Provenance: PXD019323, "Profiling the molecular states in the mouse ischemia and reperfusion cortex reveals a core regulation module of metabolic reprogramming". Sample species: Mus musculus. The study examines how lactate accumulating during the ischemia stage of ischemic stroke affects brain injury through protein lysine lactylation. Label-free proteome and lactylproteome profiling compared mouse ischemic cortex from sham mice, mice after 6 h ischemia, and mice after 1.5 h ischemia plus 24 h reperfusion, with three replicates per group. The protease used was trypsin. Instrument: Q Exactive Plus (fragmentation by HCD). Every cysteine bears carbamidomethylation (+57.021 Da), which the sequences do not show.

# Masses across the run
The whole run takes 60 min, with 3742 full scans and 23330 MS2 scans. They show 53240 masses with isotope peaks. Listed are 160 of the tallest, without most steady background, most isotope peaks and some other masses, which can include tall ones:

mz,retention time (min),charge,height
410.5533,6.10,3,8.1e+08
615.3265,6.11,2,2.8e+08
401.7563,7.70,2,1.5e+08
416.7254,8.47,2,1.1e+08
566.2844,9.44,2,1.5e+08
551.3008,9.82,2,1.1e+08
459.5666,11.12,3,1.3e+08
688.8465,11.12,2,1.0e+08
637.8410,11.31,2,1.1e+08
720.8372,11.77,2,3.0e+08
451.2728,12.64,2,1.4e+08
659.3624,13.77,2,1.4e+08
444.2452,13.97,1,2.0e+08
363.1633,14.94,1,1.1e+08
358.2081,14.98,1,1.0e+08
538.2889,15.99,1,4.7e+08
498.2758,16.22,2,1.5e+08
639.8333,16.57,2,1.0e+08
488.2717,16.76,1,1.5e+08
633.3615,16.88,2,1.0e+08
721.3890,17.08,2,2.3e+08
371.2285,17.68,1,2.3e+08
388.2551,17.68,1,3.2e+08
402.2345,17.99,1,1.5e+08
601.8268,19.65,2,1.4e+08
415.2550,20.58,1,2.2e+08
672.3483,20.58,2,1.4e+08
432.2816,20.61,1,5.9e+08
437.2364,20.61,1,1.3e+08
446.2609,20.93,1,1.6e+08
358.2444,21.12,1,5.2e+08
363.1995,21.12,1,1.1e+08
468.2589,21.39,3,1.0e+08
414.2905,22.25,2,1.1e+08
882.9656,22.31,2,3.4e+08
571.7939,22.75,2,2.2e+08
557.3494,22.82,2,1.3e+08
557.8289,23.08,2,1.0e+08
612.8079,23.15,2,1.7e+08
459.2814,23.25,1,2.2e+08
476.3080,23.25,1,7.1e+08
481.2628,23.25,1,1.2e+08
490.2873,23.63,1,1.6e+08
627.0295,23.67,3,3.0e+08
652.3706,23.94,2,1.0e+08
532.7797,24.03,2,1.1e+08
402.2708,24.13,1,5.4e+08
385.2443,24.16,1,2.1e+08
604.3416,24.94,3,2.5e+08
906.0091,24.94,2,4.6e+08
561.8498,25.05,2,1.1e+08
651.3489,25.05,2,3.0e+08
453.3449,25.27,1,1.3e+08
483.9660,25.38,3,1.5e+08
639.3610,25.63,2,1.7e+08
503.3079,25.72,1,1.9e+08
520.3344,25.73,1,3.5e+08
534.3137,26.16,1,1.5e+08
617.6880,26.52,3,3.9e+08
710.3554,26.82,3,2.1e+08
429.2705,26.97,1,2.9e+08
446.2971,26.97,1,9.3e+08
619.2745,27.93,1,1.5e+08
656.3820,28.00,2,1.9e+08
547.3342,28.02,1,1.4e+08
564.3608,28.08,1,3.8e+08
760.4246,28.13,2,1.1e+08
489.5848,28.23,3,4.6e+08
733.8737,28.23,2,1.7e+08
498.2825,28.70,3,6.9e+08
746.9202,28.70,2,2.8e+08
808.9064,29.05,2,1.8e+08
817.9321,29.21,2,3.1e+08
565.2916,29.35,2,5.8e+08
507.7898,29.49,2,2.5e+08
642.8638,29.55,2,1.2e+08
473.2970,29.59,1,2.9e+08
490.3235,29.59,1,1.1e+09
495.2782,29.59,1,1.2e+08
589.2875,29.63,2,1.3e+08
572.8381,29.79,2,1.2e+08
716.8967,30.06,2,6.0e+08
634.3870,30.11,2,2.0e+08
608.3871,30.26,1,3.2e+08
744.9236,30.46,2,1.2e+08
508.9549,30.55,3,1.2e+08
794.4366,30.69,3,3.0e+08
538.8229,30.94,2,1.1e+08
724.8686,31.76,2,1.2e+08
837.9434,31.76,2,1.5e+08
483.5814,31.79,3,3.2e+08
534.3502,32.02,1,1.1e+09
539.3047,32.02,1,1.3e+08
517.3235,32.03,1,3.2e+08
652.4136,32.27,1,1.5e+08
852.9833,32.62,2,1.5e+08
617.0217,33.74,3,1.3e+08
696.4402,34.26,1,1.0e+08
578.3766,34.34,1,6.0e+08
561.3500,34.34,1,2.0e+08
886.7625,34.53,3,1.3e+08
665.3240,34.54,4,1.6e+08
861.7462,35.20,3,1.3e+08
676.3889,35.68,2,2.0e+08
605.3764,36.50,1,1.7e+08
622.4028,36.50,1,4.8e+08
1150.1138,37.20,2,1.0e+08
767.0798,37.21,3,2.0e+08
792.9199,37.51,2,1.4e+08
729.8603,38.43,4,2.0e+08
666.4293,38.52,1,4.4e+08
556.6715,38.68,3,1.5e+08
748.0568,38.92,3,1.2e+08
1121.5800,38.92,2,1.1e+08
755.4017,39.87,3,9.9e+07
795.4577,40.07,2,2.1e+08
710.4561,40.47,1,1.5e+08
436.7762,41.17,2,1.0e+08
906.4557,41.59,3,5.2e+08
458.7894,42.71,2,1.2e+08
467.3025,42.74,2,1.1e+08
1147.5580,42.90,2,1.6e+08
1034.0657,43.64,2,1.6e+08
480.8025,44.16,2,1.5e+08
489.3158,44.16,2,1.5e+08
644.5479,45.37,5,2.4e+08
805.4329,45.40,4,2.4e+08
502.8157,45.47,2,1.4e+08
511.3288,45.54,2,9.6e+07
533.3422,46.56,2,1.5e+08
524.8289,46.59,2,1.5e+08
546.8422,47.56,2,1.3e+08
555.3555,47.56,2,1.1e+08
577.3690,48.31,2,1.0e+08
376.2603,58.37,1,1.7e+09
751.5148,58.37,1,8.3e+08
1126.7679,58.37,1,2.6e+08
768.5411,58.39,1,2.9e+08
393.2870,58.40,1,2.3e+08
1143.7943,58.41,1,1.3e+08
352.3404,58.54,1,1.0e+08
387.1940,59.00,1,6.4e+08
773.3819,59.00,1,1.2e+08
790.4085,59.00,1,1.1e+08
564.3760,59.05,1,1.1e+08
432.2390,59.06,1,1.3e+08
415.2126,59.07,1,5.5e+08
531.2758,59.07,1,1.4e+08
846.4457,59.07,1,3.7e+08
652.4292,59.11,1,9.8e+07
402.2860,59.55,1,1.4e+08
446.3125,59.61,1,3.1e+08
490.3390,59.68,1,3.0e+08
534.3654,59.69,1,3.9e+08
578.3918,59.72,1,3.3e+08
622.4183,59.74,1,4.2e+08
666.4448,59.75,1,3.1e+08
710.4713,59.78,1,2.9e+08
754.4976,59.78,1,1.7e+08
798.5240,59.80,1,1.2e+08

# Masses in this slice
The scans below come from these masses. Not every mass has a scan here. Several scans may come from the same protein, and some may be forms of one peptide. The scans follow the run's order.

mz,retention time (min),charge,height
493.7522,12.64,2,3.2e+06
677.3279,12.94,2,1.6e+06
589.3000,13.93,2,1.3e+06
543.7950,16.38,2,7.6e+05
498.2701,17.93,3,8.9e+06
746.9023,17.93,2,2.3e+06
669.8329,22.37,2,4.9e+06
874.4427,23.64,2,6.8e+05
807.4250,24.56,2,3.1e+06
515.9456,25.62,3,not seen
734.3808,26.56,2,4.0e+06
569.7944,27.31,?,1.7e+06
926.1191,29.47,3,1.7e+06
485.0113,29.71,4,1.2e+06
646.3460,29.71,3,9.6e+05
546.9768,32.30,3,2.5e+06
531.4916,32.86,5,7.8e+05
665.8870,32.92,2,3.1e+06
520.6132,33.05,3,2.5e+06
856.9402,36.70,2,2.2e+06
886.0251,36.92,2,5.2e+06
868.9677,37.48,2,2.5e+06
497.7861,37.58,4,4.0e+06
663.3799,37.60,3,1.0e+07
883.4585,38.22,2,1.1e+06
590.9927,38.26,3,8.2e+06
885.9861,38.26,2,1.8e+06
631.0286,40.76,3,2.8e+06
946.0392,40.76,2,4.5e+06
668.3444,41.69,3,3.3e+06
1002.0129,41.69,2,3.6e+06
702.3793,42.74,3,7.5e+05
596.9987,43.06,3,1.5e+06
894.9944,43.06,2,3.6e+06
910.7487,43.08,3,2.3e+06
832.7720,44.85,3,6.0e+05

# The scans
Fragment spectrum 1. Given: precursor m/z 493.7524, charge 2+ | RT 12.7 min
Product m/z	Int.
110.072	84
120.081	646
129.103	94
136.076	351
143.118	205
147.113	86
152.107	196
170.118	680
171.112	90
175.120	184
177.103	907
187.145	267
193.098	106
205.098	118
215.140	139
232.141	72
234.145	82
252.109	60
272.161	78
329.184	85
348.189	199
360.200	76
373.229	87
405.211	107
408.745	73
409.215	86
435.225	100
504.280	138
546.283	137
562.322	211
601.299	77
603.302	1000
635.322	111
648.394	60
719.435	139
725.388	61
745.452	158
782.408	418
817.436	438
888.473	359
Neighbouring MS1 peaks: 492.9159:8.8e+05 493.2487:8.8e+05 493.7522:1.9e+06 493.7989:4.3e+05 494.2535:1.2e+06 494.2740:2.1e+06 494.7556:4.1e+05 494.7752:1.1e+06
Ion assignments: 147.113: y1; 234.145: y2; 348.189: y3; 562.322: y4; 725.388: y5; 782.408: y6; 205.098: b2; 129.103: y1-H2O; 177.103: a2; 435.225: int(GYK(hib)); 120.081: Imm-F; 136.076: Imm-Y
Best hit: GFGYK(hib)NSK 90%

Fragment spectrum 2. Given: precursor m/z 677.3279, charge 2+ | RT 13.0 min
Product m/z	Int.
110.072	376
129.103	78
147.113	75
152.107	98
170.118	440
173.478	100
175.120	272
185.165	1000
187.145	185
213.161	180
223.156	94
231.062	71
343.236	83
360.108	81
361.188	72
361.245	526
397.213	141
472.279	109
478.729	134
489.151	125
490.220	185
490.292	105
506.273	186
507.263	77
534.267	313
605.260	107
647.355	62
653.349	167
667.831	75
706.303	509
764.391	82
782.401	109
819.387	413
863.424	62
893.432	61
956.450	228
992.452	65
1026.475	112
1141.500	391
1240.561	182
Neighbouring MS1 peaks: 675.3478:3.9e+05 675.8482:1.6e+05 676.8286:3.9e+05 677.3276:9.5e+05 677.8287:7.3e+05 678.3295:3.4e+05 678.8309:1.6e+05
Ion assignments: 147.113: y1; 361.245: y2; 490.292: y3; 653.349: y4; 782.401: y5; 1026.475: y7; 1141.500: y8; 1240.561: y9; 213.161: b2; 129.103: y1-H2O; 343.236: y2-H2O; 472.279: y3-H2O; 764.391: y5-H2O; 893.432: y6-H2O; 185.165: a2; 231.062: int(DD); 360.108: int(DDE); 489.151: int(DDEE)
Best hit: IVDDEEYEK(hib)K 90%

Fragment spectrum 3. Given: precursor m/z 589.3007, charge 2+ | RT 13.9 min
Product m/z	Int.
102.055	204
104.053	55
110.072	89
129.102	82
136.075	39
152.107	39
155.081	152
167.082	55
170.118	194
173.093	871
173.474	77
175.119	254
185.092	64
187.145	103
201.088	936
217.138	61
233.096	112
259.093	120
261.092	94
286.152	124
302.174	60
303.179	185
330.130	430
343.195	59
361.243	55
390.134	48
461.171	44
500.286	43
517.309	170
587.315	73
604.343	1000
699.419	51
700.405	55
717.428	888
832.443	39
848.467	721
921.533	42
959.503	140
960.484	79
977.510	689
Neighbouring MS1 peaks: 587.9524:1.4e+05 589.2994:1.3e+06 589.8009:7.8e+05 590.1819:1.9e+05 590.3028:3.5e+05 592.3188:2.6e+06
Ion assignments: 175.119: y1; 303.179: y2; 517.309: y3; 604.343: y4; 717.428: y5; 848.467: y6; 977.510: y7; 201.088: b2; 330.130: b3; 461.171: b4; 286.152: y2-NH3; 500.286: y3-NH3; 587.315: y4-NH3; 699.419: y5-H2O; 700.405: y5-NH3; 959.503: y7-H2O; 960.484: y7-NH3; 173.093: a2; 233.096: int(EM-CO); 259.093: int(EE); 261.092: int(EM); 302.174: int(SK(hib)); 390.134: int(EEM); 102.055: Imm-E; 104.053: Imm-M
Best hit: AEEMLSK(hib)QR 90%

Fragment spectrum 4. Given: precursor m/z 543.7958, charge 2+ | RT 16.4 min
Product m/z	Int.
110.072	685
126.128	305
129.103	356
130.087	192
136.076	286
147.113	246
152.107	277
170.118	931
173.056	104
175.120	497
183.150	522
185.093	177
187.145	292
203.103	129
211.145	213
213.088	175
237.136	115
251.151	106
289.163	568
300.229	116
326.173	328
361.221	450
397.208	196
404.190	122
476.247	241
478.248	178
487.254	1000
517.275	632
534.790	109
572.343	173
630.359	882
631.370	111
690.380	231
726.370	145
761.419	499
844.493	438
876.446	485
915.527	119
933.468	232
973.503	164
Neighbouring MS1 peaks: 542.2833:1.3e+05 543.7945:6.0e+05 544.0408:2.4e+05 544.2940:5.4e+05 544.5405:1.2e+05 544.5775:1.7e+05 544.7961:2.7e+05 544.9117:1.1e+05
Ion assignments: 147.113: y1; 476.247: y4; 690.380: y5; 761.419: y6; 876.446: y7; 973.503: y8; 487.254: y8^2+; 211.145: b2; 326.173: b3; 397.208: b4; 129.103: y1-H2O; 130.087: y1-NH3; 478.248: y8-H2O^2+; 183.150: a2; 534.790: p-H2O^2+
Best hit: IPDAK(hib)NNTK 75%

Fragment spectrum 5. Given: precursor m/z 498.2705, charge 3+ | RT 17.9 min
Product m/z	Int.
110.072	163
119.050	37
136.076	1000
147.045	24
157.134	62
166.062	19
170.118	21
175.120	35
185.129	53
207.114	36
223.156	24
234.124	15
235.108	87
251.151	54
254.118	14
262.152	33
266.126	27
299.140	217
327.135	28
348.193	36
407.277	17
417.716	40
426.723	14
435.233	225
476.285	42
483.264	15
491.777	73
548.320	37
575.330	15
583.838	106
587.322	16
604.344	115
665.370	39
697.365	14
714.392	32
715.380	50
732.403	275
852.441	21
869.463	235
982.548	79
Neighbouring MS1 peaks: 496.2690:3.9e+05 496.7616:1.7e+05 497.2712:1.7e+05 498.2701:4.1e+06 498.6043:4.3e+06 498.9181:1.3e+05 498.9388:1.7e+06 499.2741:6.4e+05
Ion assignments: 175.120: y1; 262.152: y2; 476.285: y3; 604.344: y4; 732.403: y5; 869.463: y6; 435.233: y6^2+; 982.548: y7; 491.777: y7^2+; 548.320: y8^2+; 583.838: y9^2+; 665.370: y10^2+; 327.135: b2; 587.322: y4-NH3; 714.392: y5-H2O; 715.380: y5-NH3; 852.441: y6-NH3; 426.723: y6-NH3^2+; 483.264: y7-NH3^2+; 575.330: y9-NH3^2+; 299.140: a2; 157.134: int(AL-CO); 185.129: int(AL); 207.114: int(YA-CO); 223.156: int(LH-CO); 235.108: int(YA); 251.151: int(LH); 266.126: int(HQ); 348.193: int(YAL); 110.072: Imm-H; 136.076: Imm-Y
Best hit: YYALLHQQK(hib)SR 90%

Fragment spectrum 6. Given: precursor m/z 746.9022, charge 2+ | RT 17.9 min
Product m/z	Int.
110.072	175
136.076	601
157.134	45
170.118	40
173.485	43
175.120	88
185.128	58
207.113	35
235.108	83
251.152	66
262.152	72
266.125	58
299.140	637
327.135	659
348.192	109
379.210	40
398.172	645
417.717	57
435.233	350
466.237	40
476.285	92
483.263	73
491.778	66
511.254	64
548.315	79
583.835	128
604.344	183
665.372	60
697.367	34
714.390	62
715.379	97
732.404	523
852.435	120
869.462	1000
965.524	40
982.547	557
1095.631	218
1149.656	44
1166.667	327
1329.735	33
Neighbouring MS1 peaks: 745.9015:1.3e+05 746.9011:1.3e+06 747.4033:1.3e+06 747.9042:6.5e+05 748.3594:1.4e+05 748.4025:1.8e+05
The same neutral mass as scan 5, at another charge and at about the same time. Recurring here: scan 5's y5, y6, y6^2+, y7, y7^2+, y8^2+, y9^2+ and y10^2+.
Ion assignments: 175.120: y1; 262.152: y2; 476.285: y3; 604.344: y4; 732.404: y5; 869.462: y6; 435.233: y6^2+; 982.547: y7; 491.778: y7^2+; 1095.631: y8; 548.315: y8^2+; 1166.667: y9; 583.835: y9^2+; 1329.735: y10; 665.372: y10^2+; 327.135: b2; 398.172: b3; 511.254: b4; 714.390: y5-H2O; 715.379: y5-NH3; 852.435: y6-NH3; 965.524: y7-NH3; 483.263: y7-NH3^2+; 299.140: a2; 157.134: int(AL-CO); 185.128: int(AL); 207.113: int(YA-CO); 235.108: int(YA); 251.152: int(LH); 266.125: int(HQ); 348.192: int(YAL); 379.210: int(LHQ); 110.072: Imm-H; 136.076: Imm-Y
Best hit: YYALLHQQK(hib)SR 90%

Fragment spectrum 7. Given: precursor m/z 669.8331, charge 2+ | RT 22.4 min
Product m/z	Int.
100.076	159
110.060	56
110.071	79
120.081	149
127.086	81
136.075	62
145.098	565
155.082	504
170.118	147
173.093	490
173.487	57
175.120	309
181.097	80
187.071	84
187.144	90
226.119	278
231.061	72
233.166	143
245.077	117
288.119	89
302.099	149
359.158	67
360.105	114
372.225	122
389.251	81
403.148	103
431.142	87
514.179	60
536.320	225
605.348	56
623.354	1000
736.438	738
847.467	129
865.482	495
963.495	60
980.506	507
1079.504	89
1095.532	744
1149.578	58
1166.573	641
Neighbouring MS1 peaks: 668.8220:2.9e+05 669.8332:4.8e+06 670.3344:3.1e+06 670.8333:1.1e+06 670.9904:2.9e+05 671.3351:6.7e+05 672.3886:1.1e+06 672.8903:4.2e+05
Ion assignments: 175.120: y1; 389.251: y2; 536.320: y3; 623.354: y4; 736.438: y5; 865.482: y6; 980.506: y7; 1095.532: y8; 1166.573: y9; 173.093: b2; 359.158: b4; 372.225: y2-NH3; 605.348: y4-H2O; 847.467: y6-H2O; 155.082: b2-H2O; 226.119: b3-H2O; 145.098: a2; 187.071: int(AD); 231.061: int(DD); 245.077: int(DE); 288.119: int(TAD); 302.099: int(ADD); 360.105: int(DDE); 403.148: int(TADD); 431.142: int(ADDE); 120.081: Imm-F
Best hit: ATADDELSFK(hib)R 90%

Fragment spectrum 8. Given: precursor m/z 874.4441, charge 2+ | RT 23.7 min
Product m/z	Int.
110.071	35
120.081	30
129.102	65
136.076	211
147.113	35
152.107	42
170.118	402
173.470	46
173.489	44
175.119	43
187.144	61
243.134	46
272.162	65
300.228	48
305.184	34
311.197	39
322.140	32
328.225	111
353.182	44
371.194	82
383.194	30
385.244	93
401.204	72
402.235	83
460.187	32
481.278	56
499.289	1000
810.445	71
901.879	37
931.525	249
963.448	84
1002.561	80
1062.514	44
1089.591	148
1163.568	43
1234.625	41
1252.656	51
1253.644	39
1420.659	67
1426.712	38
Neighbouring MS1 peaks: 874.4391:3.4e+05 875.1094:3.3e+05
Ion assignments: 147.113: y1; 305.184: y3; 402.235: y4; 499.289: y5; 963.448: y9; 1062.514: y10; 1163.568: y11; 1420.659: y14; 328.225: b2; 385.244: b3; 129.102: y1-H2O; 481.278: y5-H2O; 311.197: b2-NH3; 300.228: a2; 272.162: int(K(hib)G); 353.182: int(PPSA); 383.194: int(K(hib)GE-H2O); 401.204: int(K(hib)GE); 120.081: Imm-F
Best hit: LK(hib)GEATVSFDDPPSAK 90%

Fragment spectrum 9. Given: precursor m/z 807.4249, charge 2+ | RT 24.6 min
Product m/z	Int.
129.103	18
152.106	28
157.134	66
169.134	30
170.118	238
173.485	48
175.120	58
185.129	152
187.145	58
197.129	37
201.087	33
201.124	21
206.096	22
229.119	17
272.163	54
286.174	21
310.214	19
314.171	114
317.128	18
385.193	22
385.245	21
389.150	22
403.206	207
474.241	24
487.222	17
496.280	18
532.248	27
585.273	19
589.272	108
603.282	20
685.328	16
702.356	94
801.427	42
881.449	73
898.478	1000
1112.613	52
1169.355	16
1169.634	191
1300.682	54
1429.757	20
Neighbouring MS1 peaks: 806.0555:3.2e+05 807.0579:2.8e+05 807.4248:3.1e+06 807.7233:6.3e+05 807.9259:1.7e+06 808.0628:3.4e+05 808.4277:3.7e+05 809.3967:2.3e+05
Ion assignments: 175.120: y1; 403.206: y3; 532.248: y4; 589.272: y5; 702.356: y6; 801.427: y7; 898.478: y8; 1112.613: y9; 1169.634: y10; 1300.682: y11; 185.129: b2; 314.171: b3; 385.193: y3-H2O; 685.328: y6-NH3; 881.449: y8-NH3; 157.134: a2; 169.134: int(PV-CO); 197.129: int(PV); 201.087: int(AE); 272.163: int(GK(hib)); 310.214: int(PVL); 389.150: int(AEMG); 496.280: int(PVLGE)
Best hit: IAEMGK(hib)PVLGENNR 90%

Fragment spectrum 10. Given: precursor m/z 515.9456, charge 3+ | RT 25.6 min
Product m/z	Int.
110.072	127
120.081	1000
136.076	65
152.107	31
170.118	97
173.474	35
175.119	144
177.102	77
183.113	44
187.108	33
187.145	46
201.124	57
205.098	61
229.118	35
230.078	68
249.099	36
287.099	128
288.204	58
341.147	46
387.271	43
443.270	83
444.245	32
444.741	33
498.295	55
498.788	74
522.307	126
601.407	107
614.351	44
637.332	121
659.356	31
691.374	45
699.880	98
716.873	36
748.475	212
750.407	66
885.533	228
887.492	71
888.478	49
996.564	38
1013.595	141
Ion assignments: 175.119: y1; 288.204: y2; 387.271: y3; 601.407: y4; 748.475: y5; 885.533: y6; 443.270: y6^2+; 1013.595: y7; 614.351: y9^2+; 699.880: y11^2+; 205.098: b2; 996.564: y7-NH3; 498.788: y7-NH3^2+; 177.102: a2; 230.078: int(ND); 287.099: int(GND); 110.072: Imm-H; 120.081: Imm-F
Best hit: FGNDVQHFK(hib)VLR 90%

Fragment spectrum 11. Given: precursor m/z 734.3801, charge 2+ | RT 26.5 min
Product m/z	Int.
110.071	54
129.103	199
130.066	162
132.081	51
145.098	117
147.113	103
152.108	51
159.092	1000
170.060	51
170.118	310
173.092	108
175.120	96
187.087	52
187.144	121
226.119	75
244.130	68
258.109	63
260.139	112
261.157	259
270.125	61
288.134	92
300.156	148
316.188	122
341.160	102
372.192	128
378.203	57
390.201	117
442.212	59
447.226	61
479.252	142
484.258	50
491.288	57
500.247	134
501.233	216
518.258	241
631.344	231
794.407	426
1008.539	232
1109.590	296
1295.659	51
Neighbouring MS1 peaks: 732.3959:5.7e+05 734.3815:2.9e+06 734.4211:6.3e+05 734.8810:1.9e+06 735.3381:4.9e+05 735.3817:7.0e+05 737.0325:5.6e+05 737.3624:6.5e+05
Ion assignments: 147.113: y1; 261.157: y2; 390.201: y3; 518.258: y4; 631.344: y5; 794.407: y6; 1008.539: y7; 1109.590: y8; 1295.659: y9; 173.092: b2; 129.103: y1-H2O; 244.130: y2-NH3; 372.192: y3-H2O; 500.247: y4-H2O; 501.233: y4-NH3; 341.160: b3-H2O; 442.212: b4-H2O; 145.098: a2; 258.109: int(QE); 260.139: int(TW-CO); 270.125: int(TW-H2O); 288.134: int(TW); 316.188: int(TK(hib)); 378.203: int(K(hib)Y); 479.252: int(TK(hib)Y); 491.288: int(K(hib)YI); 159.092: Imm-W
Best hit: ATWTK(hib)YIQENK 90%

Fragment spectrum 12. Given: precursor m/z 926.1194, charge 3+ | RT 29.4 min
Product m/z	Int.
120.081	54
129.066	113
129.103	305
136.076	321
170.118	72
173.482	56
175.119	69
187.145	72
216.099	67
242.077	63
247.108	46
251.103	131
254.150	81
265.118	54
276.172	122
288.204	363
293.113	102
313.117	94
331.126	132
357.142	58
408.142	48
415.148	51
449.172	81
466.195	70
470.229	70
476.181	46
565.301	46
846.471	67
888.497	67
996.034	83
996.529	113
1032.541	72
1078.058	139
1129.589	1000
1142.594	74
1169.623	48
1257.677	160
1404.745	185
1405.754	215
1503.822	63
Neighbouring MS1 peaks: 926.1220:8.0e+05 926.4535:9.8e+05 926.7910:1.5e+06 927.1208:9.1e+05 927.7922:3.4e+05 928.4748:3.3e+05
Ion assignments: 175.119: y1; 288.204: y2; 846.471: y6; 1032.541: y8; 1129.589: y9; 565.301: y9^2+; 1257.677: y10; 1404.745: y11; 1503.822: y12; 996.034: y17^2+; 129.066: b2; 216.099: b3; 331.126: b4; 313.117: b4-H2O; 476.181: b5-H2O; 251.103: int(YS); 265.118: int(YE-CO); 276.172: int(FK); 293.113: int(YE); 408.142: int(DYE); 120.081: Imm-F; 136.076: Imm-Y; 996.529: y17^2+ M+1; 1405.754: y11 M+1
Best hit: AGSDYEYSEGTLVFKPGETQK(hib)DLR 85%

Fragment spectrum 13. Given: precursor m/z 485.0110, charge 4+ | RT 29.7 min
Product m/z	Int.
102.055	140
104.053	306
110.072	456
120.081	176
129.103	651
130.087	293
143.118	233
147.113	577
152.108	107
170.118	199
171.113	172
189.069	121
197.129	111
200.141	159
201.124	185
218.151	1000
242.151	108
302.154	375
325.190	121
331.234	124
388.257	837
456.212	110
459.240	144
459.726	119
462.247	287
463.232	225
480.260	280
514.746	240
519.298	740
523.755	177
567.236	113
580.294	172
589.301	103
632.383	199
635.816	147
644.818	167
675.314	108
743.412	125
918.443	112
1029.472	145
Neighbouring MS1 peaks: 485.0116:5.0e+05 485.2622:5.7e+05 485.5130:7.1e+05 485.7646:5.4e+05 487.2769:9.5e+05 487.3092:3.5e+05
Ion assignments: 147.113: y1; 218.151: y2; 331.234: y3; 388.257: y4; 519.298: y5; 632.383: y6; 480.260: b3; 589.301: b9^2+; 129.103: y1-H2O; 130.087: y1-NH3; 200.141: y2-H2O; 201.124: y2-NH3; 743.412: y7-NH3; 325.190: b2-H2O; 462.247: b3-H2O; 463.232: b3-NH3; 675.314: b5-NH3; 918.443: b7-NH3; 459.726: b7-NH3^2+; 580.294: b9-H2O^2+; 644.818: b10-NH3^2+; 143.118: int(GI-CO); 171.113: int(GI); 189.069: int(MG); 242.151: int(QL); 302.154: int(LMG); 456.212: int(PDKD); 102.055: Imm-E; 104.053: Imm-M; 110.072: Imm-H
Best hit: QK(hib)HPDKDLEQLMGIAK 85%

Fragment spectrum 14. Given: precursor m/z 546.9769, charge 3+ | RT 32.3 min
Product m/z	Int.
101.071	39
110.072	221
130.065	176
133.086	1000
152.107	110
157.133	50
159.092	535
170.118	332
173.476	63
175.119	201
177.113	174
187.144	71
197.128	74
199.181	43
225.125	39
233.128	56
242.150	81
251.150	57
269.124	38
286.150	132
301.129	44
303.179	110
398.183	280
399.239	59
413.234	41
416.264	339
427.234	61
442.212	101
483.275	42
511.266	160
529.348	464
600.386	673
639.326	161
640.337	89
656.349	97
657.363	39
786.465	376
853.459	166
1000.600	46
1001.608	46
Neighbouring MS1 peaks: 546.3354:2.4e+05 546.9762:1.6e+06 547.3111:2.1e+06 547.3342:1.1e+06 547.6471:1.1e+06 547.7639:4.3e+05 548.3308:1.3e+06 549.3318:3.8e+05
Ion assignments: 175.119: y1; 303.179: y2; 416.264: y3; 529.348: y4; 600.386: y5; 786.465: y6; 1000.600: y7; 398.183: b3; 511.266: b4; 639.326: b5; 853.459: b6; 427.234: b6^2+; 286.150: y2-NH3; 399.239: y3-NH3; 233.128: a2; 483.275: a4; 242.150: int(IQ); 251.150: int(HI); 301.129: int(YH); 101.071: Imm-Q; 110.072: Imm-H; 159.092: Imm-W; 1001.608: y7 M+1
Best hit: PYHIQK(hib)WAILQR 90%

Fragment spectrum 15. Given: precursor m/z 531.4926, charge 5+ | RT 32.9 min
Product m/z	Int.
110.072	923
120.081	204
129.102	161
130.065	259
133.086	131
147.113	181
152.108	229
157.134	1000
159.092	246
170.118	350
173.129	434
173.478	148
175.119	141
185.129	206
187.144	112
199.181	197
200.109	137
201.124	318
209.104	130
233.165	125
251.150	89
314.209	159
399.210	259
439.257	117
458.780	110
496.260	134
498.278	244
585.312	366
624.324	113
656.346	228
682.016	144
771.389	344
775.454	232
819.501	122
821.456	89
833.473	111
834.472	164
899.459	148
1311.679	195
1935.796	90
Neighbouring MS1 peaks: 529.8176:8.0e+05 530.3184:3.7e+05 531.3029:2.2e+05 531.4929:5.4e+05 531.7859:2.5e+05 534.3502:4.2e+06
Ion assignments: 175.119: y1; 399.210: y3; 200.109: y3^2+; 498.278: y4; 585.312: y5; 771.389: y6; 899.459: y7; 1311.679: y10; 656.346: y10^2+; 185.129: b2; 819.501: b8; 157.134: a2; 173.129: int(LS-CO); 201.124: int(LS); 209.104: int(HA); 251.150: int(LH); 314.209: int(LSL); 110.072: Imm-H; 159.092: Imm-W
Best hit: ALSLLLHAADISHPTK(hib)QWSVHSR 40%

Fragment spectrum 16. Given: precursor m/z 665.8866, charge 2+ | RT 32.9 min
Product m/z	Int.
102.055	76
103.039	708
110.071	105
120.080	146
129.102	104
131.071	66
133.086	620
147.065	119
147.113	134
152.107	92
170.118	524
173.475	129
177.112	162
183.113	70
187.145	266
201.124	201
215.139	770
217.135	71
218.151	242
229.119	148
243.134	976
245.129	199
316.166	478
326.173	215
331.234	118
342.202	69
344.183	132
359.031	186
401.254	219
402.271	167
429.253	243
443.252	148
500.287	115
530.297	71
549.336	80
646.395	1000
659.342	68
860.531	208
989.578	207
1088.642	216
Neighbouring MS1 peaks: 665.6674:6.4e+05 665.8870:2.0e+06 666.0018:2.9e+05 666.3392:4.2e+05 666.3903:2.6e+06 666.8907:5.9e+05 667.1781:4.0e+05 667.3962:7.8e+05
Ion assignments: 147.113: y1; 218.151: y2; 331.234: y3; 402.271: y4; 549.336: y5; 646.395: y6; 860.531: y7; 989.578: y8; 1088.642: y9; 243.134: b2; 342.202: b3; 129.102: y1-H2O; 201.124: y2-NH3; 215.139: a2; 217.135: int(PF-CO); 229.119: int(EV); 245.129: int(PF); 316.166: int(PFA); 326.173: int(EK(hib)-H2O); 344.183: int(EK(hib)); 429.253: int(PFAI); 443.252: int(VEK(hib)); 500.287: int(PFAIA); 530.297: int(K(hib)PFA); 102.055: Imm-E; 120.080: Imm-F
Best hit: IEVEK(hib)PFAIAK 90%

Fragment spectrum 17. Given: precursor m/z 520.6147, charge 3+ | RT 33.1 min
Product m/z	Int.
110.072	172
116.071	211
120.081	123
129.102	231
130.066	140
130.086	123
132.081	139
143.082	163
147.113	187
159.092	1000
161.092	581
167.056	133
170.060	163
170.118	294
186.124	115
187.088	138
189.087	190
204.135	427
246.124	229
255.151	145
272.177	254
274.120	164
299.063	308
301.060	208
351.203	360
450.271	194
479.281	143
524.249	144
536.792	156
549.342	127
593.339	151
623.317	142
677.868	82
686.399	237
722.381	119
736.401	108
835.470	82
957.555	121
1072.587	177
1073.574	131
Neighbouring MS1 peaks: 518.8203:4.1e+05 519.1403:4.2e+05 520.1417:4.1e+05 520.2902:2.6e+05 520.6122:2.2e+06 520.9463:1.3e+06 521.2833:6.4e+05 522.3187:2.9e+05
Ion assignments: 147.113: y1; 204.135: y2; 351.203: y3; 450.271: y4; 549.342: y5; 686.399: y6; 957.555: y8; 479.281: y8^2+; 1072.587: y9; 536.792: y9^2+; 593.339: y10^2+; 189.087: b2; 129.102: y1-H2O; 130.086: y1-NH3; 186.124: y2-H2O; 677.868: y11-NH3^2+; 161.092: a2; 246.124: int(SW-CO); 274.120: int(SW); 524.249: int(DGK(hib)H); 110.072: Imm-H; 120.081: Imm-F; 159.092: Imm-W
Best hit: TSWLDGK(hib)HVVFGK 90%

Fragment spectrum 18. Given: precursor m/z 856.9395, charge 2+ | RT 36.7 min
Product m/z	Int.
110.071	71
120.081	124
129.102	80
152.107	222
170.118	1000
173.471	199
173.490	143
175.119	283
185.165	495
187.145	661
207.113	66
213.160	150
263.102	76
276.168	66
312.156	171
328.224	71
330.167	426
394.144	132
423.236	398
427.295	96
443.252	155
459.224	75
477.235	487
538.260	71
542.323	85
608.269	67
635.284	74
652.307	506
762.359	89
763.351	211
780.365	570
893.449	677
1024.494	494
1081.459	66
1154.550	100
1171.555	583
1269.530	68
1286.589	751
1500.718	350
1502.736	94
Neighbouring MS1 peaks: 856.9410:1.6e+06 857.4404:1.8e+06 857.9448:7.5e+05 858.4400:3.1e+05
Ion assignments: 175.119: y1; 276.168: y2; 423.236: y3; 538.260: y4; 652.307: y6; 780.365: y7; 893.449: y8; 1024.494: y9; 1171.555: y10; 1286.589: y11; 1500.718: y12; 213.160: b2; 427.295: b3; 542.323: b4; 635.284: y6-NH3; 762.359: y7-H2O; 185.165: a2; 263.102: int(DF); 328.224: int(IK(hib)); 330.167: int(K(hib)D); 394.144: int(DFM); 443.252: int(IK(hib)D); 477.235: int(K(hib)DF); 120.081: Imm-F
Best hit: VIK(hib)DFMIQGGDFTR 90%

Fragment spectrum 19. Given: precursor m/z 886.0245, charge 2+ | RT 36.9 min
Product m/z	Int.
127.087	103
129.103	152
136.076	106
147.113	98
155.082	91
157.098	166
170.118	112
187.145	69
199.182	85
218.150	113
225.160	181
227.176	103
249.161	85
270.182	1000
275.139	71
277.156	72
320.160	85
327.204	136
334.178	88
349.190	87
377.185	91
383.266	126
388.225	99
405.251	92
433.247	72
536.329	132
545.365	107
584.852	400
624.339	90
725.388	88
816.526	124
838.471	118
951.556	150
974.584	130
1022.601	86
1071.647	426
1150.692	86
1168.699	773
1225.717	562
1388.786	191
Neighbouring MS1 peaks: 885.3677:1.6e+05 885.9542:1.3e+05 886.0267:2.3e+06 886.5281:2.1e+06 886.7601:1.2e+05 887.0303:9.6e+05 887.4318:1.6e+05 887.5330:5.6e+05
Ion assignments: 147.113: y1; 218.150: y2; 545.365: y5; 816.526: y7; 974.584: y9; 1071.647: y10; 536.329: y10^2+; 1168.699: y11; 584.852: y11^2+; 1225.717: y12; 1388.786: y13; 157.098: b2; 270.182: b3; 383.266: b4; 1150.692: y11-H2O; 129.103: a2; 127.087: int(GP-CO); 155.082: int(GP); 199.182: int(IL-CO); 227.176: int(IL); 249.161: int(LY-CO); 277.156: int(LY); 334.178: int(LYG); 624.339: int(PPGTGK(hib)); 136.076: Imm-Y
Best hit: GVILYGPPGTGK(hib)TLLAK 90%

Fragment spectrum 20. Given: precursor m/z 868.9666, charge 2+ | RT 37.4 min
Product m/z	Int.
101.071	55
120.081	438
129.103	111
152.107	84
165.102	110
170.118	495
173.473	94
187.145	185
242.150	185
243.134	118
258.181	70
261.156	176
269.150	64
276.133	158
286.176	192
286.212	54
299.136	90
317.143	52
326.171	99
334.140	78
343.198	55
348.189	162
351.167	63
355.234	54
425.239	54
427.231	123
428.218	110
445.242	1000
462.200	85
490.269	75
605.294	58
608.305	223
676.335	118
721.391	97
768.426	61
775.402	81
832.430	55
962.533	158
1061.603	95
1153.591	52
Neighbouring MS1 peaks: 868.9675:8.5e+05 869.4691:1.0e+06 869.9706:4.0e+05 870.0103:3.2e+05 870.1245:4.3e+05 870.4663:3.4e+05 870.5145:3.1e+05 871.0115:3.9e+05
Ion assignments: 261.156: y2; 348.189: y3; 445.242: y4; 608.305: y5; 721.391: y6; 962.533: y8; 1061.603: y9; 334.140: b3; 462.200: b4; 676.335: b5; 775.402: b6; 129.103: y1-H2O; 427.231: y4-H2O; 428.218: y4-NH3; 832.430: y7-NH3; 242.150: int(LQ); 276.133: int(FQ); 299.136: int(PSN); 343.198: int(QK(hib)); 355.234: int(LQL); 490.269: int(FQK(hib)); 605.294: int(DFQK(hib)); 101.071: Imm-Q; 120.081: Imm-F
Best hit: ADFQK(hib)VLQLYPSNK 90%

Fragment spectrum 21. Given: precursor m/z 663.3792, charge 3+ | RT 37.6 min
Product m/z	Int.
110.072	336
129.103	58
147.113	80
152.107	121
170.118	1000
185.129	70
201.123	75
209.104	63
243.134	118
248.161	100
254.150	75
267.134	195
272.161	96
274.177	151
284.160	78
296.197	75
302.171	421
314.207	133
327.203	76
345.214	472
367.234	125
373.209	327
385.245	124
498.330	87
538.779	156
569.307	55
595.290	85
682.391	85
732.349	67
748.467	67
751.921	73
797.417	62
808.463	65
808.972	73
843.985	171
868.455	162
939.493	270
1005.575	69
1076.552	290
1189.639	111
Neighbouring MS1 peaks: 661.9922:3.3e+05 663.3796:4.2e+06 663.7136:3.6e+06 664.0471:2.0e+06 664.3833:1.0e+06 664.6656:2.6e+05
Ion assignments: 147.113: y1; 248.161: y2; 345.214: y3; 569.307: y5; 682.391: y6; 797.417: y7; 868.455: y8; 939.493: y9; 1076.552: y10; 538.779: y10^2+; 1189.639: y11; 751.921: y14^2+; 808.463: y15^2+; 843.985: y16^2+; 302.171: b2; 373.209: b3; 129.103: y1-H2O; 327.203: y3-H2O; 284.160: b2-H2O; 274.177: a2; 185.129: int(AL); 201.123: int(LS); 209.104: int(HA); 254.150: int(ALS-H2O); 272.161: int(ALS); 296.197: int(LSL-H2O); 314.207: int(LSL); 385.245: int(ALSL); 110.072: Imm-H; 808.972: y15^2+ M+1
Best hit: SK(hib)ALSLLLHAADISHPTK 90%

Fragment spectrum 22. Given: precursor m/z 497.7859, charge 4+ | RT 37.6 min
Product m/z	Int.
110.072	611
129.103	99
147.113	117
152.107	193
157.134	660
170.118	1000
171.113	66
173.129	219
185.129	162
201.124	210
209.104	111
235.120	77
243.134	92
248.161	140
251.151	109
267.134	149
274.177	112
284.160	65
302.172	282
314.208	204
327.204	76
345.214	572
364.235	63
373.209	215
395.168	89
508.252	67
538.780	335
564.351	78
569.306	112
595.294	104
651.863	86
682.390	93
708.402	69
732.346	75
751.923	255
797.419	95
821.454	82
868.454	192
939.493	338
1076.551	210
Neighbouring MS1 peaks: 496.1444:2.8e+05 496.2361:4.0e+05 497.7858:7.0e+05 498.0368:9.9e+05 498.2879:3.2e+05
The same neutral mass as scan 21, in a different charge state and at about the same time. Recurring here: that scan's y5, y6, y7, y8, y9, y10, y10^2+ and y14^2+.
Ion assignments: 147.113: y1; 248.161: y2; 345.214: y3; 569.306: y5; 682.390: y6; 797.419: y7; 868.454: y8; 939.493: y9; 1076.551: y10; 538.780: y10^2+; 651.863: y12^2+; 708.402: y13^2+; 751.923: y14^2+; 302.172: b2; 373.209: b3; 129.103: y1-H2O; 327.204: y3-H2O; 284.160: b2-H2O; 274.177: a2; 157.134: int(AL-CO); 173.129: int(LS-CO); 185.129: int(AL); 201.124: int(LS); 209.104: int(HA); 235.120: int(HP); 251.151: int(LH); 314.208: int(LSL); 364.235: int(LLH); 395.168: int(HAAD); 110.072: Imm-H
Best hit: SK(hib)ALSLLLHAADISHPTK 90%

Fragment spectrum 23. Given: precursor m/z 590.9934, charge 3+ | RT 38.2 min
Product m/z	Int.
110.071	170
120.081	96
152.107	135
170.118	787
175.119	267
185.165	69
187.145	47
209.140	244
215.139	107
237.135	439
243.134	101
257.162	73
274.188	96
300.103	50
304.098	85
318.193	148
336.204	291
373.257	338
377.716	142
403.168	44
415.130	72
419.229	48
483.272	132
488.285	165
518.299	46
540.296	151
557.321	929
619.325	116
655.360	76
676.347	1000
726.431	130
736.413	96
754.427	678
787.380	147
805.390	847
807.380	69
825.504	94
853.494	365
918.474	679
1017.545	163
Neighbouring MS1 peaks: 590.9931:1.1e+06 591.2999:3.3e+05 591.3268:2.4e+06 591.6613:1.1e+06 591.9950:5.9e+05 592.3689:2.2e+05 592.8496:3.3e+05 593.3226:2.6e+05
Ion assignments: 175.119: y1; 274.188: y2; 373.257: y3; 488.285: y4; 619.325: y5; 676.347: y6; 805.390: y7; 918.474: y8; 1017.545: y9; 237.135: b2; 336.204: b3; 483.272: b4; 540.296: b5; 754.427: b6; 377.716: b6^2+; 853.494: b7; 257.162: y2-NH3; 787.380: y7-H2O; 318.193: b3-H2O; 736.413: b6-H2O; 209.140: a2; 726.431: a6; 825.504: a7; 215.139: int(LE-CO); 243.134: int(LE); 304.098: int(GMD); 403.168: int(GMDV); 419.229: int(FGK(hib)); 518.299: int(VFGK(hib)); 110.071: Imm-H; 120.081: Imm-F
Best hit: HVVFGK(hib)VLEGMDVVR 90%

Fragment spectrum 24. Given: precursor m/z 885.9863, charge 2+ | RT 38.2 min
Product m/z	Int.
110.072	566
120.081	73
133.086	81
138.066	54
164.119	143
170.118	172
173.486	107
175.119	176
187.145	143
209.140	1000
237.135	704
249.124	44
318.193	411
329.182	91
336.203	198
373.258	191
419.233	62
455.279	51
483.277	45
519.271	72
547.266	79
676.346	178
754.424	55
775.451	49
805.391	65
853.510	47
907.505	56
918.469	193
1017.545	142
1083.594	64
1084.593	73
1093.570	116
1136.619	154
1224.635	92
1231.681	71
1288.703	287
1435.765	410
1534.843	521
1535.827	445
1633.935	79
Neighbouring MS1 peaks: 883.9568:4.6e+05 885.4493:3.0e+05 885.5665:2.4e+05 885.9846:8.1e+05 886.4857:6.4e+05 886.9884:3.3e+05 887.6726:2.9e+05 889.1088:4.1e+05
The same neutral mass as scan 23, in a different charge state and at about the same time. The peaks in common include that scan's b4, b6, y1, y3, y6, y7, y8 and y9.
Ion assignments: 175.119: y1; 373.258: y3; 676.346: y6; 805.391: y7; 918.469: y8; 1017.545: y9; 1231.681: y10; 1288.703: y11; 1435.765: y12; 1534.843: y13; 237.135: b2; 336.203: b3; 483.277: b4; 754.424: b6; 318.193: b3-H2O; 209.140: a2; 455.279: a4; 419.233: int(FGK(hib)); 110.072: Imm-H; 120.081: Imm-F
Best hit: HVVFGK(hib)VLEGMDVVR 90%

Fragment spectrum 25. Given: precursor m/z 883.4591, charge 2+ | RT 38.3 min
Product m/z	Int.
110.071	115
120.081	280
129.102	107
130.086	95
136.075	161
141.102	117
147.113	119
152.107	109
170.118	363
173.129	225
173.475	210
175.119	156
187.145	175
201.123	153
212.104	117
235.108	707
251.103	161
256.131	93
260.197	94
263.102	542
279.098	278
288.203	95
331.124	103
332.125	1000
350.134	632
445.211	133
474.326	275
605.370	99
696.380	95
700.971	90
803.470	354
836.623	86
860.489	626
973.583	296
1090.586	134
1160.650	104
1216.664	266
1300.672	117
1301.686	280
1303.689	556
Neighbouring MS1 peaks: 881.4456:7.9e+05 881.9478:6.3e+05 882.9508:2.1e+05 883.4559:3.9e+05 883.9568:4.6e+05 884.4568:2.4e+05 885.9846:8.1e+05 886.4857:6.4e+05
Ion assignments: 147.113: y1; 260.197: y2; 474.326: y3; 605.370: y4; 803.470: y6; 860.489: y7; 973.583: y8; 1216.664: y11; 1303.689: y12; 263.102: b2; 350.134: b3; 129.102: y1-H2O; 130.086: y1-NH3; 332.125: b3-H2O; 445.211: b4-H2O; 235.108: a2; 173.129: int(SI-CO); 201.123: int(SI); 256.131: int(GPT); 331.124: int(SGGE); 120.081: Imm-F
Best hit: DFSISGGELGPTMK(hib)LK 90%

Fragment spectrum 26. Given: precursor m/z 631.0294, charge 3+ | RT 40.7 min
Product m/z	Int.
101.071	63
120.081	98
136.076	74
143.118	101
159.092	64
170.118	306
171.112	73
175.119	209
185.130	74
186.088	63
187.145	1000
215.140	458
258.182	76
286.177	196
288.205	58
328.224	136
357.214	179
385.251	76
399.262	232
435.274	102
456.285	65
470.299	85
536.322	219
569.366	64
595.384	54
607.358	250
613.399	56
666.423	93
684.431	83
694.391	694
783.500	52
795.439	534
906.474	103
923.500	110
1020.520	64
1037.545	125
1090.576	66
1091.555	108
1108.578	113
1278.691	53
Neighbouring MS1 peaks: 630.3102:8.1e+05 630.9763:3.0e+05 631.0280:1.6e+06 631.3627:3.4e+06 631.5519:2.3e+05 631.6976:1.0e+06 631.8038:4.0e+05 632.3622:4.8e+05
Ion assignments: 175.119: y1; 288.205: y2; 435.274: y3; 536.322: y4; 607.358: y5; 694.391: y6; 795.439: y7; 923.500: y8; 1037.545: y9; 1108.578: y10; 1278.691: y12; 215.140: b2; 328.224: b3; 399.262: b4; 613.399: b5; 684.431: b6; 783.500: b7; 906.474: y8-NH3; 1020.520: y9-NH3; 1090.576: y10-H2O; 1091.555: y10-NH3; 595.384: b5-H2O; 666.423: b6-H2O; 187.145: a2; 143.118: int(AV-CO); 171.112: int(AV); 185.130: int(LA); 186.088: int(AN); 258.182: int(AK(hib)-CO); 286.177: int(AK(hib)); 357.214: int(AK(hib)A); 456.285: int(AK(hib)AV); 470.299: int(LAK(hib)A); 101.071: Imm-Q; 120.081: Imm-F
Best hit: TLLAK(hib)AVANQTSATFLR 90%

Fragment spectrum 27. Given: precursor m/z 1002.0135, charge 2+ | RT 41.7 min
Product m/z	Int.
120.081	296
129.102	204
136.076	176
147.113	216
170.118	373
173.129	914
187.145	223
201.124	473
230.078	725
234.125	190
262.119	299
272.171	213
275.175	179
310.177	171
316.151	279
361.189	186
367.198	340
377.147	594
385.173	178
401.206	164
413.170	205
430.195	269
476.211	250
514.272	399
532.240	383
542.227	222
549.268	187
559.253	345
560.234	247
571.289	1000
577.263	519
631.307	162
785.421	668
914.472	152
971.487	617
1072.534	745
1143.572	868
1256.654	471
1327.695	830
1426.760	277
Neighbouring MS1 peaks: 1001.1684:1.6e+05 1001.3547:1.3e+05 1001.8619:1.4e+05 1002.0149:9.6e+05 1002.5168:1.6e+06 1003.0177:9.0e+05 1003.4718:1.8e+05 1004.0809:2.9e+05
Ion assignments: 147.113: y1; 310.177: y2; 367.198: y3; 514.272: y4; 571.289: y5; 785.421: y6; 914.472: y7; 971.487: y8; 1072.534: y9; 1143.572: y10; 1256.654: y11; 1327.695: y12; 1426.760: y13; 201.124: b2; 316.151: b3; 430.195: b4; 577.263: b5; 129.102: y1-H2O; 413.170: b4-NH3; 559.253: b5-H2O; 560.234: b5-NH3; 173.129: a2; 549.268: a5; 230.078: int(DN); 234.125: int(NF-CO); 262.119: int(NF); 361.189: int(NFV); 377.147: int(DNF); 401.206: int(GEK(hib)); 120.081: Imm-F; 136.076: Imm-Y
Best hit: TVDNFVALATGEK(hib)GFGYK 90%

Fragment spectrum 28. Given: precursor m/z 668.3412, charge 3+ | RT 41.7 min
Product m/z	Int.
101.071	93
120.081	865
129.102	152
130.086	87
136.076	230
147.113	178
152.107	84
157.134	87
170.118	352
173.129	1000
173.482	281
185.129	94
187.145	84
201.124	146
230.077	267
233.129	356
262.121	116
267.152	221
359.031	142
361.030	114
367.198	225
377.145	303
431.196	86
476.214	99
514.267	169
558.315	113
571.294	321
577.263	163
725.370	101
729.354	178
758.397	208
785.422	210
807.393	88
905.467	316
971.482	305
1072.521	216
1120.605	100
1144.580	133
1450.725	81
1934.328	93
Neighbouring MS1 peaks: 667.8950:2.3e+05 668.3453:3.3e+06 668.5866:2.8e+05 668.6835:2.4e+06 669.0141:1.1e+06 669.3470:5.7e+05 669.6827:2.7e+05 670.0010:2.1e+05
The same neutral mass as scan 27, at another charge and at about the same time. Recurring here: that scan's b2, b5, y1, y3, y4, y5, y6 and y8.
Ion assignments: 147.113: y1; 367.198: y3; 514.267: y4; 571.294: y5; 785.422: y6; 971.482: y8; 201.124: b2; 577.263: b5; 129.102: y1-H2O; 130.086: y1-NH3; 729.354: b7-H2O; 173.129: a2; 157.134: int(AL-CO); 185.129: int(AL); 230.077: int(DN); 262.121: int(NF); 377.145: int(DNF); 476.214: int(VDNF); 120.081: Imm-F; 136.076: Imm-Y
Best hit: TVDNFVALATGEK(hib)GFGYK 90%

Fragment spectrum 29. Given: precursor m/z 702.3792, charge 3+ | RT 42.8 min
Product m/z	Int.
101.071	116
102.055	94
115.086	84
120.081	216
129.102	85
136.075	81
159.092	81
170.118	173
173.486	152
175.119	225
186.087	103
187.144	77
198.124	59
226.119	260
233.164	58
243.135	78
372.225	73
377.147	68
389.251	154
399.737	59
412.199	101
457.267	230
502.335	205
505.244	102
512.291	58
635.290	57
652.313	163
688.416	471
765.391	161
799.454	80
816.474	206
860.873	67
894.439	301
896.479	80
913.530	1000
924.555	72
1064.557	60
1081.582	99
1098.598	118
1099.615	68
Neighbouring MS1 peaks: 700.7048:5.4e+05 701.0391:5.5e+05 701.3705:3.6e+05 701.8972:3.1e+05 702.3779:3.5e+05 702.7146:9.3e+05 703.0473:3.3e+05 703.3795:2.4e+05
Ion assignments: 175.119: y1; 389.251: y2; 502.335: y3; 688.416: y4; 816.474: y5; 913.530: y6; 457.267: y6^2+; 1098.598: y8; 505.244: b4; 652.313: b5; 765.391: b6; 894.439: b7; 372.225: y2-NH3; 799.454: y5-NH3; 1081.582: y8-NH3; 226.119: b2-H2O; 635.290: b5-NH3; 186.087: int(GQ); 243.135: int(IE); 377.147: int(DNF); 412.199: int(PQW); 101.071: Imm-Q; 102.055: Imm-E; 120.081: Imm-F; 159.092: Imm-W
Best hit: KDNFFIELGQPQWLK(hib)R 90%

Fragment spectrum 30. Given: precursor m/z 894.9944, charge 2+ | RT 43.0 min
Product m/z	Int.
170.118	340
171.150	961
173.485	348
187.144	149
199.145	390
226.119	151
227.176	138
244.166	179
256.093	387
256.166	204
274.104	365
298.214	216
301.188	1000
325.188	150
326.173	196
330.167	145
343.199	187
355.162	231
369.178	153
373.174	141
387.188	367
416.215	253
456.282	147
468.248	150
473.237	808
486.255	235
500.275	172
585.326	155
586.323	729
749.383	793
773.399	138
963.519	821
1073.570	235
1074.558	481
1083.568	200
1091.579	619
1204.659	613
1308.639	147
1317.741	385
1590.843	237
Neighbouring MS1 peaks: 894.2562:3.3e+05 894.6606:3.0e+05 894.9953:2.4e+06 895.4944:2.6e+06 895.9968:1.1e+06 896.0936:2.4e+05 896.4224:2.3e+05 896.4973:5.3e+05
Ion assignments: 244.166: y2; 301.188: y3; 416.215: y4; 473.237: y5; 586.323: y6; 749.383: y7; 963.519: y8; 1091.579: y9; 1204.659: y10; 1317.741: y11; 1590.843: y14; 199.145: b2; 256.166: b3; 343.199: b4; 585.326: b6; 1073.570: y9-H2O; 1074.558: y9-NH3; 325.188: b4-H2O; 171.150: a2; 227.176: int(LI); 256.093: int(GSE-H2O); 274.104: int(GSE); 330.167: int(SEL); 373.174: int(VGSE); 387.188: int(GSEL); 456.282: int(IQK(hib))
Best hit: VVGSELIQK(hib)YLGDGPK 90%

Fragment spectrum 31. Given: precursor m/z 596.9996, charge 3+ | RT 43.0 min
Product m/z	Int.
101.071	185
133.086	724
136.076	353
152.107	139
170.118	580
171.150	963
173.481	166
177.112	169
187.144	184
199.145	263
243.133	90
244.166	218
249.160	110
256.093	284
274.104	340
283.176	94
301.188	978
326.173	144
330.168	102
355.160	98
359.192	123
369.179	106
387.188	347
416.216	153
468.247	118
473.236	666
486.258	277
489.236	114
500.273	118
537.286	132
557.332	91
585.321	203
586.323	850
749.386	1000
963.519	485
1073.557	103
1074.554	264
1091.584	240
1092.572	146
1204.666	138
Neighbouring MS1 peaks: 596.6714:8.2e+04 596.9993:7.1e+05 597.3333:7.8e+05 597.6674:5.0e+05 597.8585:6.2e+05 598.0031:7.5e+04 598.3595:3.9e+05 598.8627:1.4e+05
The same neutral mass as scan 30, in a different charge state and at about the same time. Shared peaks include scan 30's y3, y4, y5, y6, y7, y8, y9 and y10.
Ion assignments: 244.166: y2; 301.188: y3; 416.216: y4; 473.236: y5; 586.323: y6; 749.386: y7; 963.519: y8; 1091.584: y9; 1204.666: y10; 199.145: b2; 585.321: b6; 283.176: y3-H2O; 1073.557: y9-H2O; 1074.554: y9-NH3; 537.286: y9-H2O^2+; 171.150: a2; 557.332: a6; 243.133: int(EL); 256.093: int(GSE-H2O); 274.104: int(GSE); 330.168: int(SEL); 387.188: int(GSEL); 101.071: Imm-Q; 136.076: Imm-Y
Best hit: VVGSELIQK(hib)YLGDGPK 90%

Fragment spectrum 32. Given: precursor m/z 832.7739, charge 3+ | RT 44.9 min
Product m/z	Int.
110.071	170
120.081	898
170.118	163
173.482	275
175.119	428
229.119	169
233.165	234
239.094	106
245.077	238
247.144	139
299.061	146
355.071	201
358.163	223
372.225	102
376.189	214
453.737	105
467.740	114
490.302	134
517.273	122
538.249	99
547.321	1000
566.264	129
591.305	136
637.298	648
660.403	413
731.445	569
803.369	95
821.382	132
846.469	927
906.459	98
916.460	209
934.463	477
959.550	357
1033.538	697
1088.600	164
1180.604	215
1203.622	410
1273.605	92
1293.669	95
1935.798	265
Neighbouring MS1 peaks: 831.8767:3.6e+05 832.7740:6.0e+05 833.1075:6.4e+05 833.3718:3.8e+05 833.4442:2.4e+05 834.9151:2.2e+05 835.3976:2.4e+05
Ion assignments: 175.119: y1; 490.302: y3; 547.321: y4; 660.403: y5; 731.445: y6; 846.469: y7; 959.550: y8; 1088.600: y9; 1203.622: y10; 566.264: b5; 637.298: b6; 821.382: b8; 934.463: b9; 467.740: b9^2+; 1033.538: b10; 517.273: b10^2+; 1180.604: b11; 1293.669: b12; 372.225: y2-NH3; 803.369: b8-H2O; 916.460: b9-H2O; 229.119: int(ID); 245.077: int(DE); 247.144: int(VF); 358.163: int(IDE); 376.189: int(FID); 110.071: Imm-H; 120.081: Imm-F
Best hit: VAEEHAPSIVFIDEIDAIGTK(hib)R 90%

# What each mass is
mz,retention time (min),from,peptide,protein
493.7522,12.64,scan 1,GFGYK(hib)NSK,Ppib
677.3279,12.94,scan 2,IVDDEEYEK(hib)K,Slc8a2
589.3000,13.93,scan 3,AEEMLSK(hib)QR,Grb2
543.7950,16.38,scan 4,IPDAK(hib)NNTK (uncertain),-
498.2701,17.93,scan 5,YYALLHQQK(hib)SR,Slc8a2
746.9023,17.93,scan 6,YYALLHQQK(hib)SR,Slc8a2
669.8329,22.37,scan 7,ATADDELSFK(hib)R,Grb2
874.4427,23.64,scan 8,LK(hib)GEATVSFDDPPSAK,Fus
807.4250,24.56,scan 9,IAEMGK(hib)PVLGENNR,Slc8a2
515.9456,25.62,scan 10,FGNDVQHFK(hib)VLR,Grb2
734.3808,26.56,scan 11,ATWTK(hib)YIQENK,Pde1b
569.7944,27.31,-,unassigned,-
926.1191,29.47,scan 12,AGSDYEYSEGTLVFKPGETQK(hib)DLR,Slc8a2
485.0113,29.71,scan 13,QK(hib)HPDKDLEQLMGIAK,Slc8a2
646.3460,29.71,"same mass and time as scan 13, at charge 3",QK(hib)HPDKDLEQLMGIAK,Slc8a2
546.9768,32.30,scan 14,PYHIQK(hib)WAILQR,Acsbg1
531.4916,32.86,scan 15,ALSLLLHAADISHPTK(hib)QWSVHSR (only a guess),"Pde1b, if the peptide is right"
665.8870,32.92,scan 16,IEVEK(hib)PFAIAK,Ppib
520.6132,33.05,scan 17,TSWLDGK(hib)HVVFGK,Ppib
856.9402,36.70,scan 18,VIK(hib)DFMIQGGDFTR,Ppib
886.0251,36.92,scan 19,GVILYGPPGTGK(hib)TLLAK,Psmc1
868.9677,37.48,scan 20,ADFQK(hib)VLQLYPSNK,Fkbp4
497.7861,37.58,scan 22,SK(hib)ALSLLLHAADISHPTK,Pde1b
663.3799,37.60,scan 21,SK(hib)ALSLLLHAADISHPTK,Pde1b
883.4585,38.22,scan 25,DFSISGGELGPTMK(hib)LK,Acsbg1
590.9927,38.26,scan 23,HVVFGK(hib)VLEGMDVVR,Ppib
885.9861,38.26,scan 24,HVVFGK(hib)VLEGMDVVR,Ppib
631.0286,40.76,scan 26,TLLAK(hib)AVANQTSATFLR,Psmc1
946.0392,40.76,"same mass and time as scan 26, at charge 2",TLLAK(hib)AVANQTSATFLR,Psmc1
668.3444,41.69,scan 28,TVDNFVALATGEK(hib)GFGYK,Ppib
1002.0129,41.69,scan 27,TVDNFVALATGEK(hib)GFGYK,Ppib
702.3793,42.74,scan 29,KDNFFIELGQPQWLK(hib)R,Slc8a2
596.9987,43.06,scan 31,VVGSELIQK(hib)YLGDGPK,Psmc1
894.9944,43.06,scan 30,VVGSELIQK(hib)YLGDGPK,Psmc1
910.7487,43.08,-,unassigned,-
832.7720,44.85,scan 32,VAEEHAPSIVFIDEIDAIGTK(hib)R,Psmc1

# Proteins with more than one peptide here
- Scans 1, 16, 17, 18, 23, 24, 27 and 28: 6 peptides of Peptidyl-prolyl cis-trans isomerase B (Ppib, P24369). These scans cover residues 72-92, 96-109, 159-180 and 205-215 of its 216 residues.
- Scans 2, 5, 6, 9, 12, 13 and 29: 6 peptides of Sodium/calcium exchanger 2 (Slc8a2, Q8K596). These scans cover residues 324-350, 440-463, 595-619 and 645-658 of its 921 residues.
- Scans 3, 7 and 10: 3 peptides of Growth factor receptor-bound protein 2 (Grb2, Q60631). These scans cover residues 11-21, 70-78 and 101-112 of its 217 residues.
- Scans 11, 21 and 22: 2 peptides of Dual specificity calcium/calmodulin-dependent 3',5'-cyclic nucleotide phosphodiesterase 1B (Pde1b, Q01065). These scans cover residues 358-375 and 482-492 of its 535 residues. Scan 15 may belong here too.
- Scans 14 and 25: 2 peptides of Long-chain-fatty-acid--CoA ligase ACSBG1 (Acsbg1, Q99PU5). These scans cover residues 673-700 of its 721 residues.
- Scans 19, 26, 30, 31 and 32: 4 peptides of 26S proteasome regulatory subunit 4 (Psmc1, P62192). These scans cover residues 221-265 and 273-294 of its 440 residues.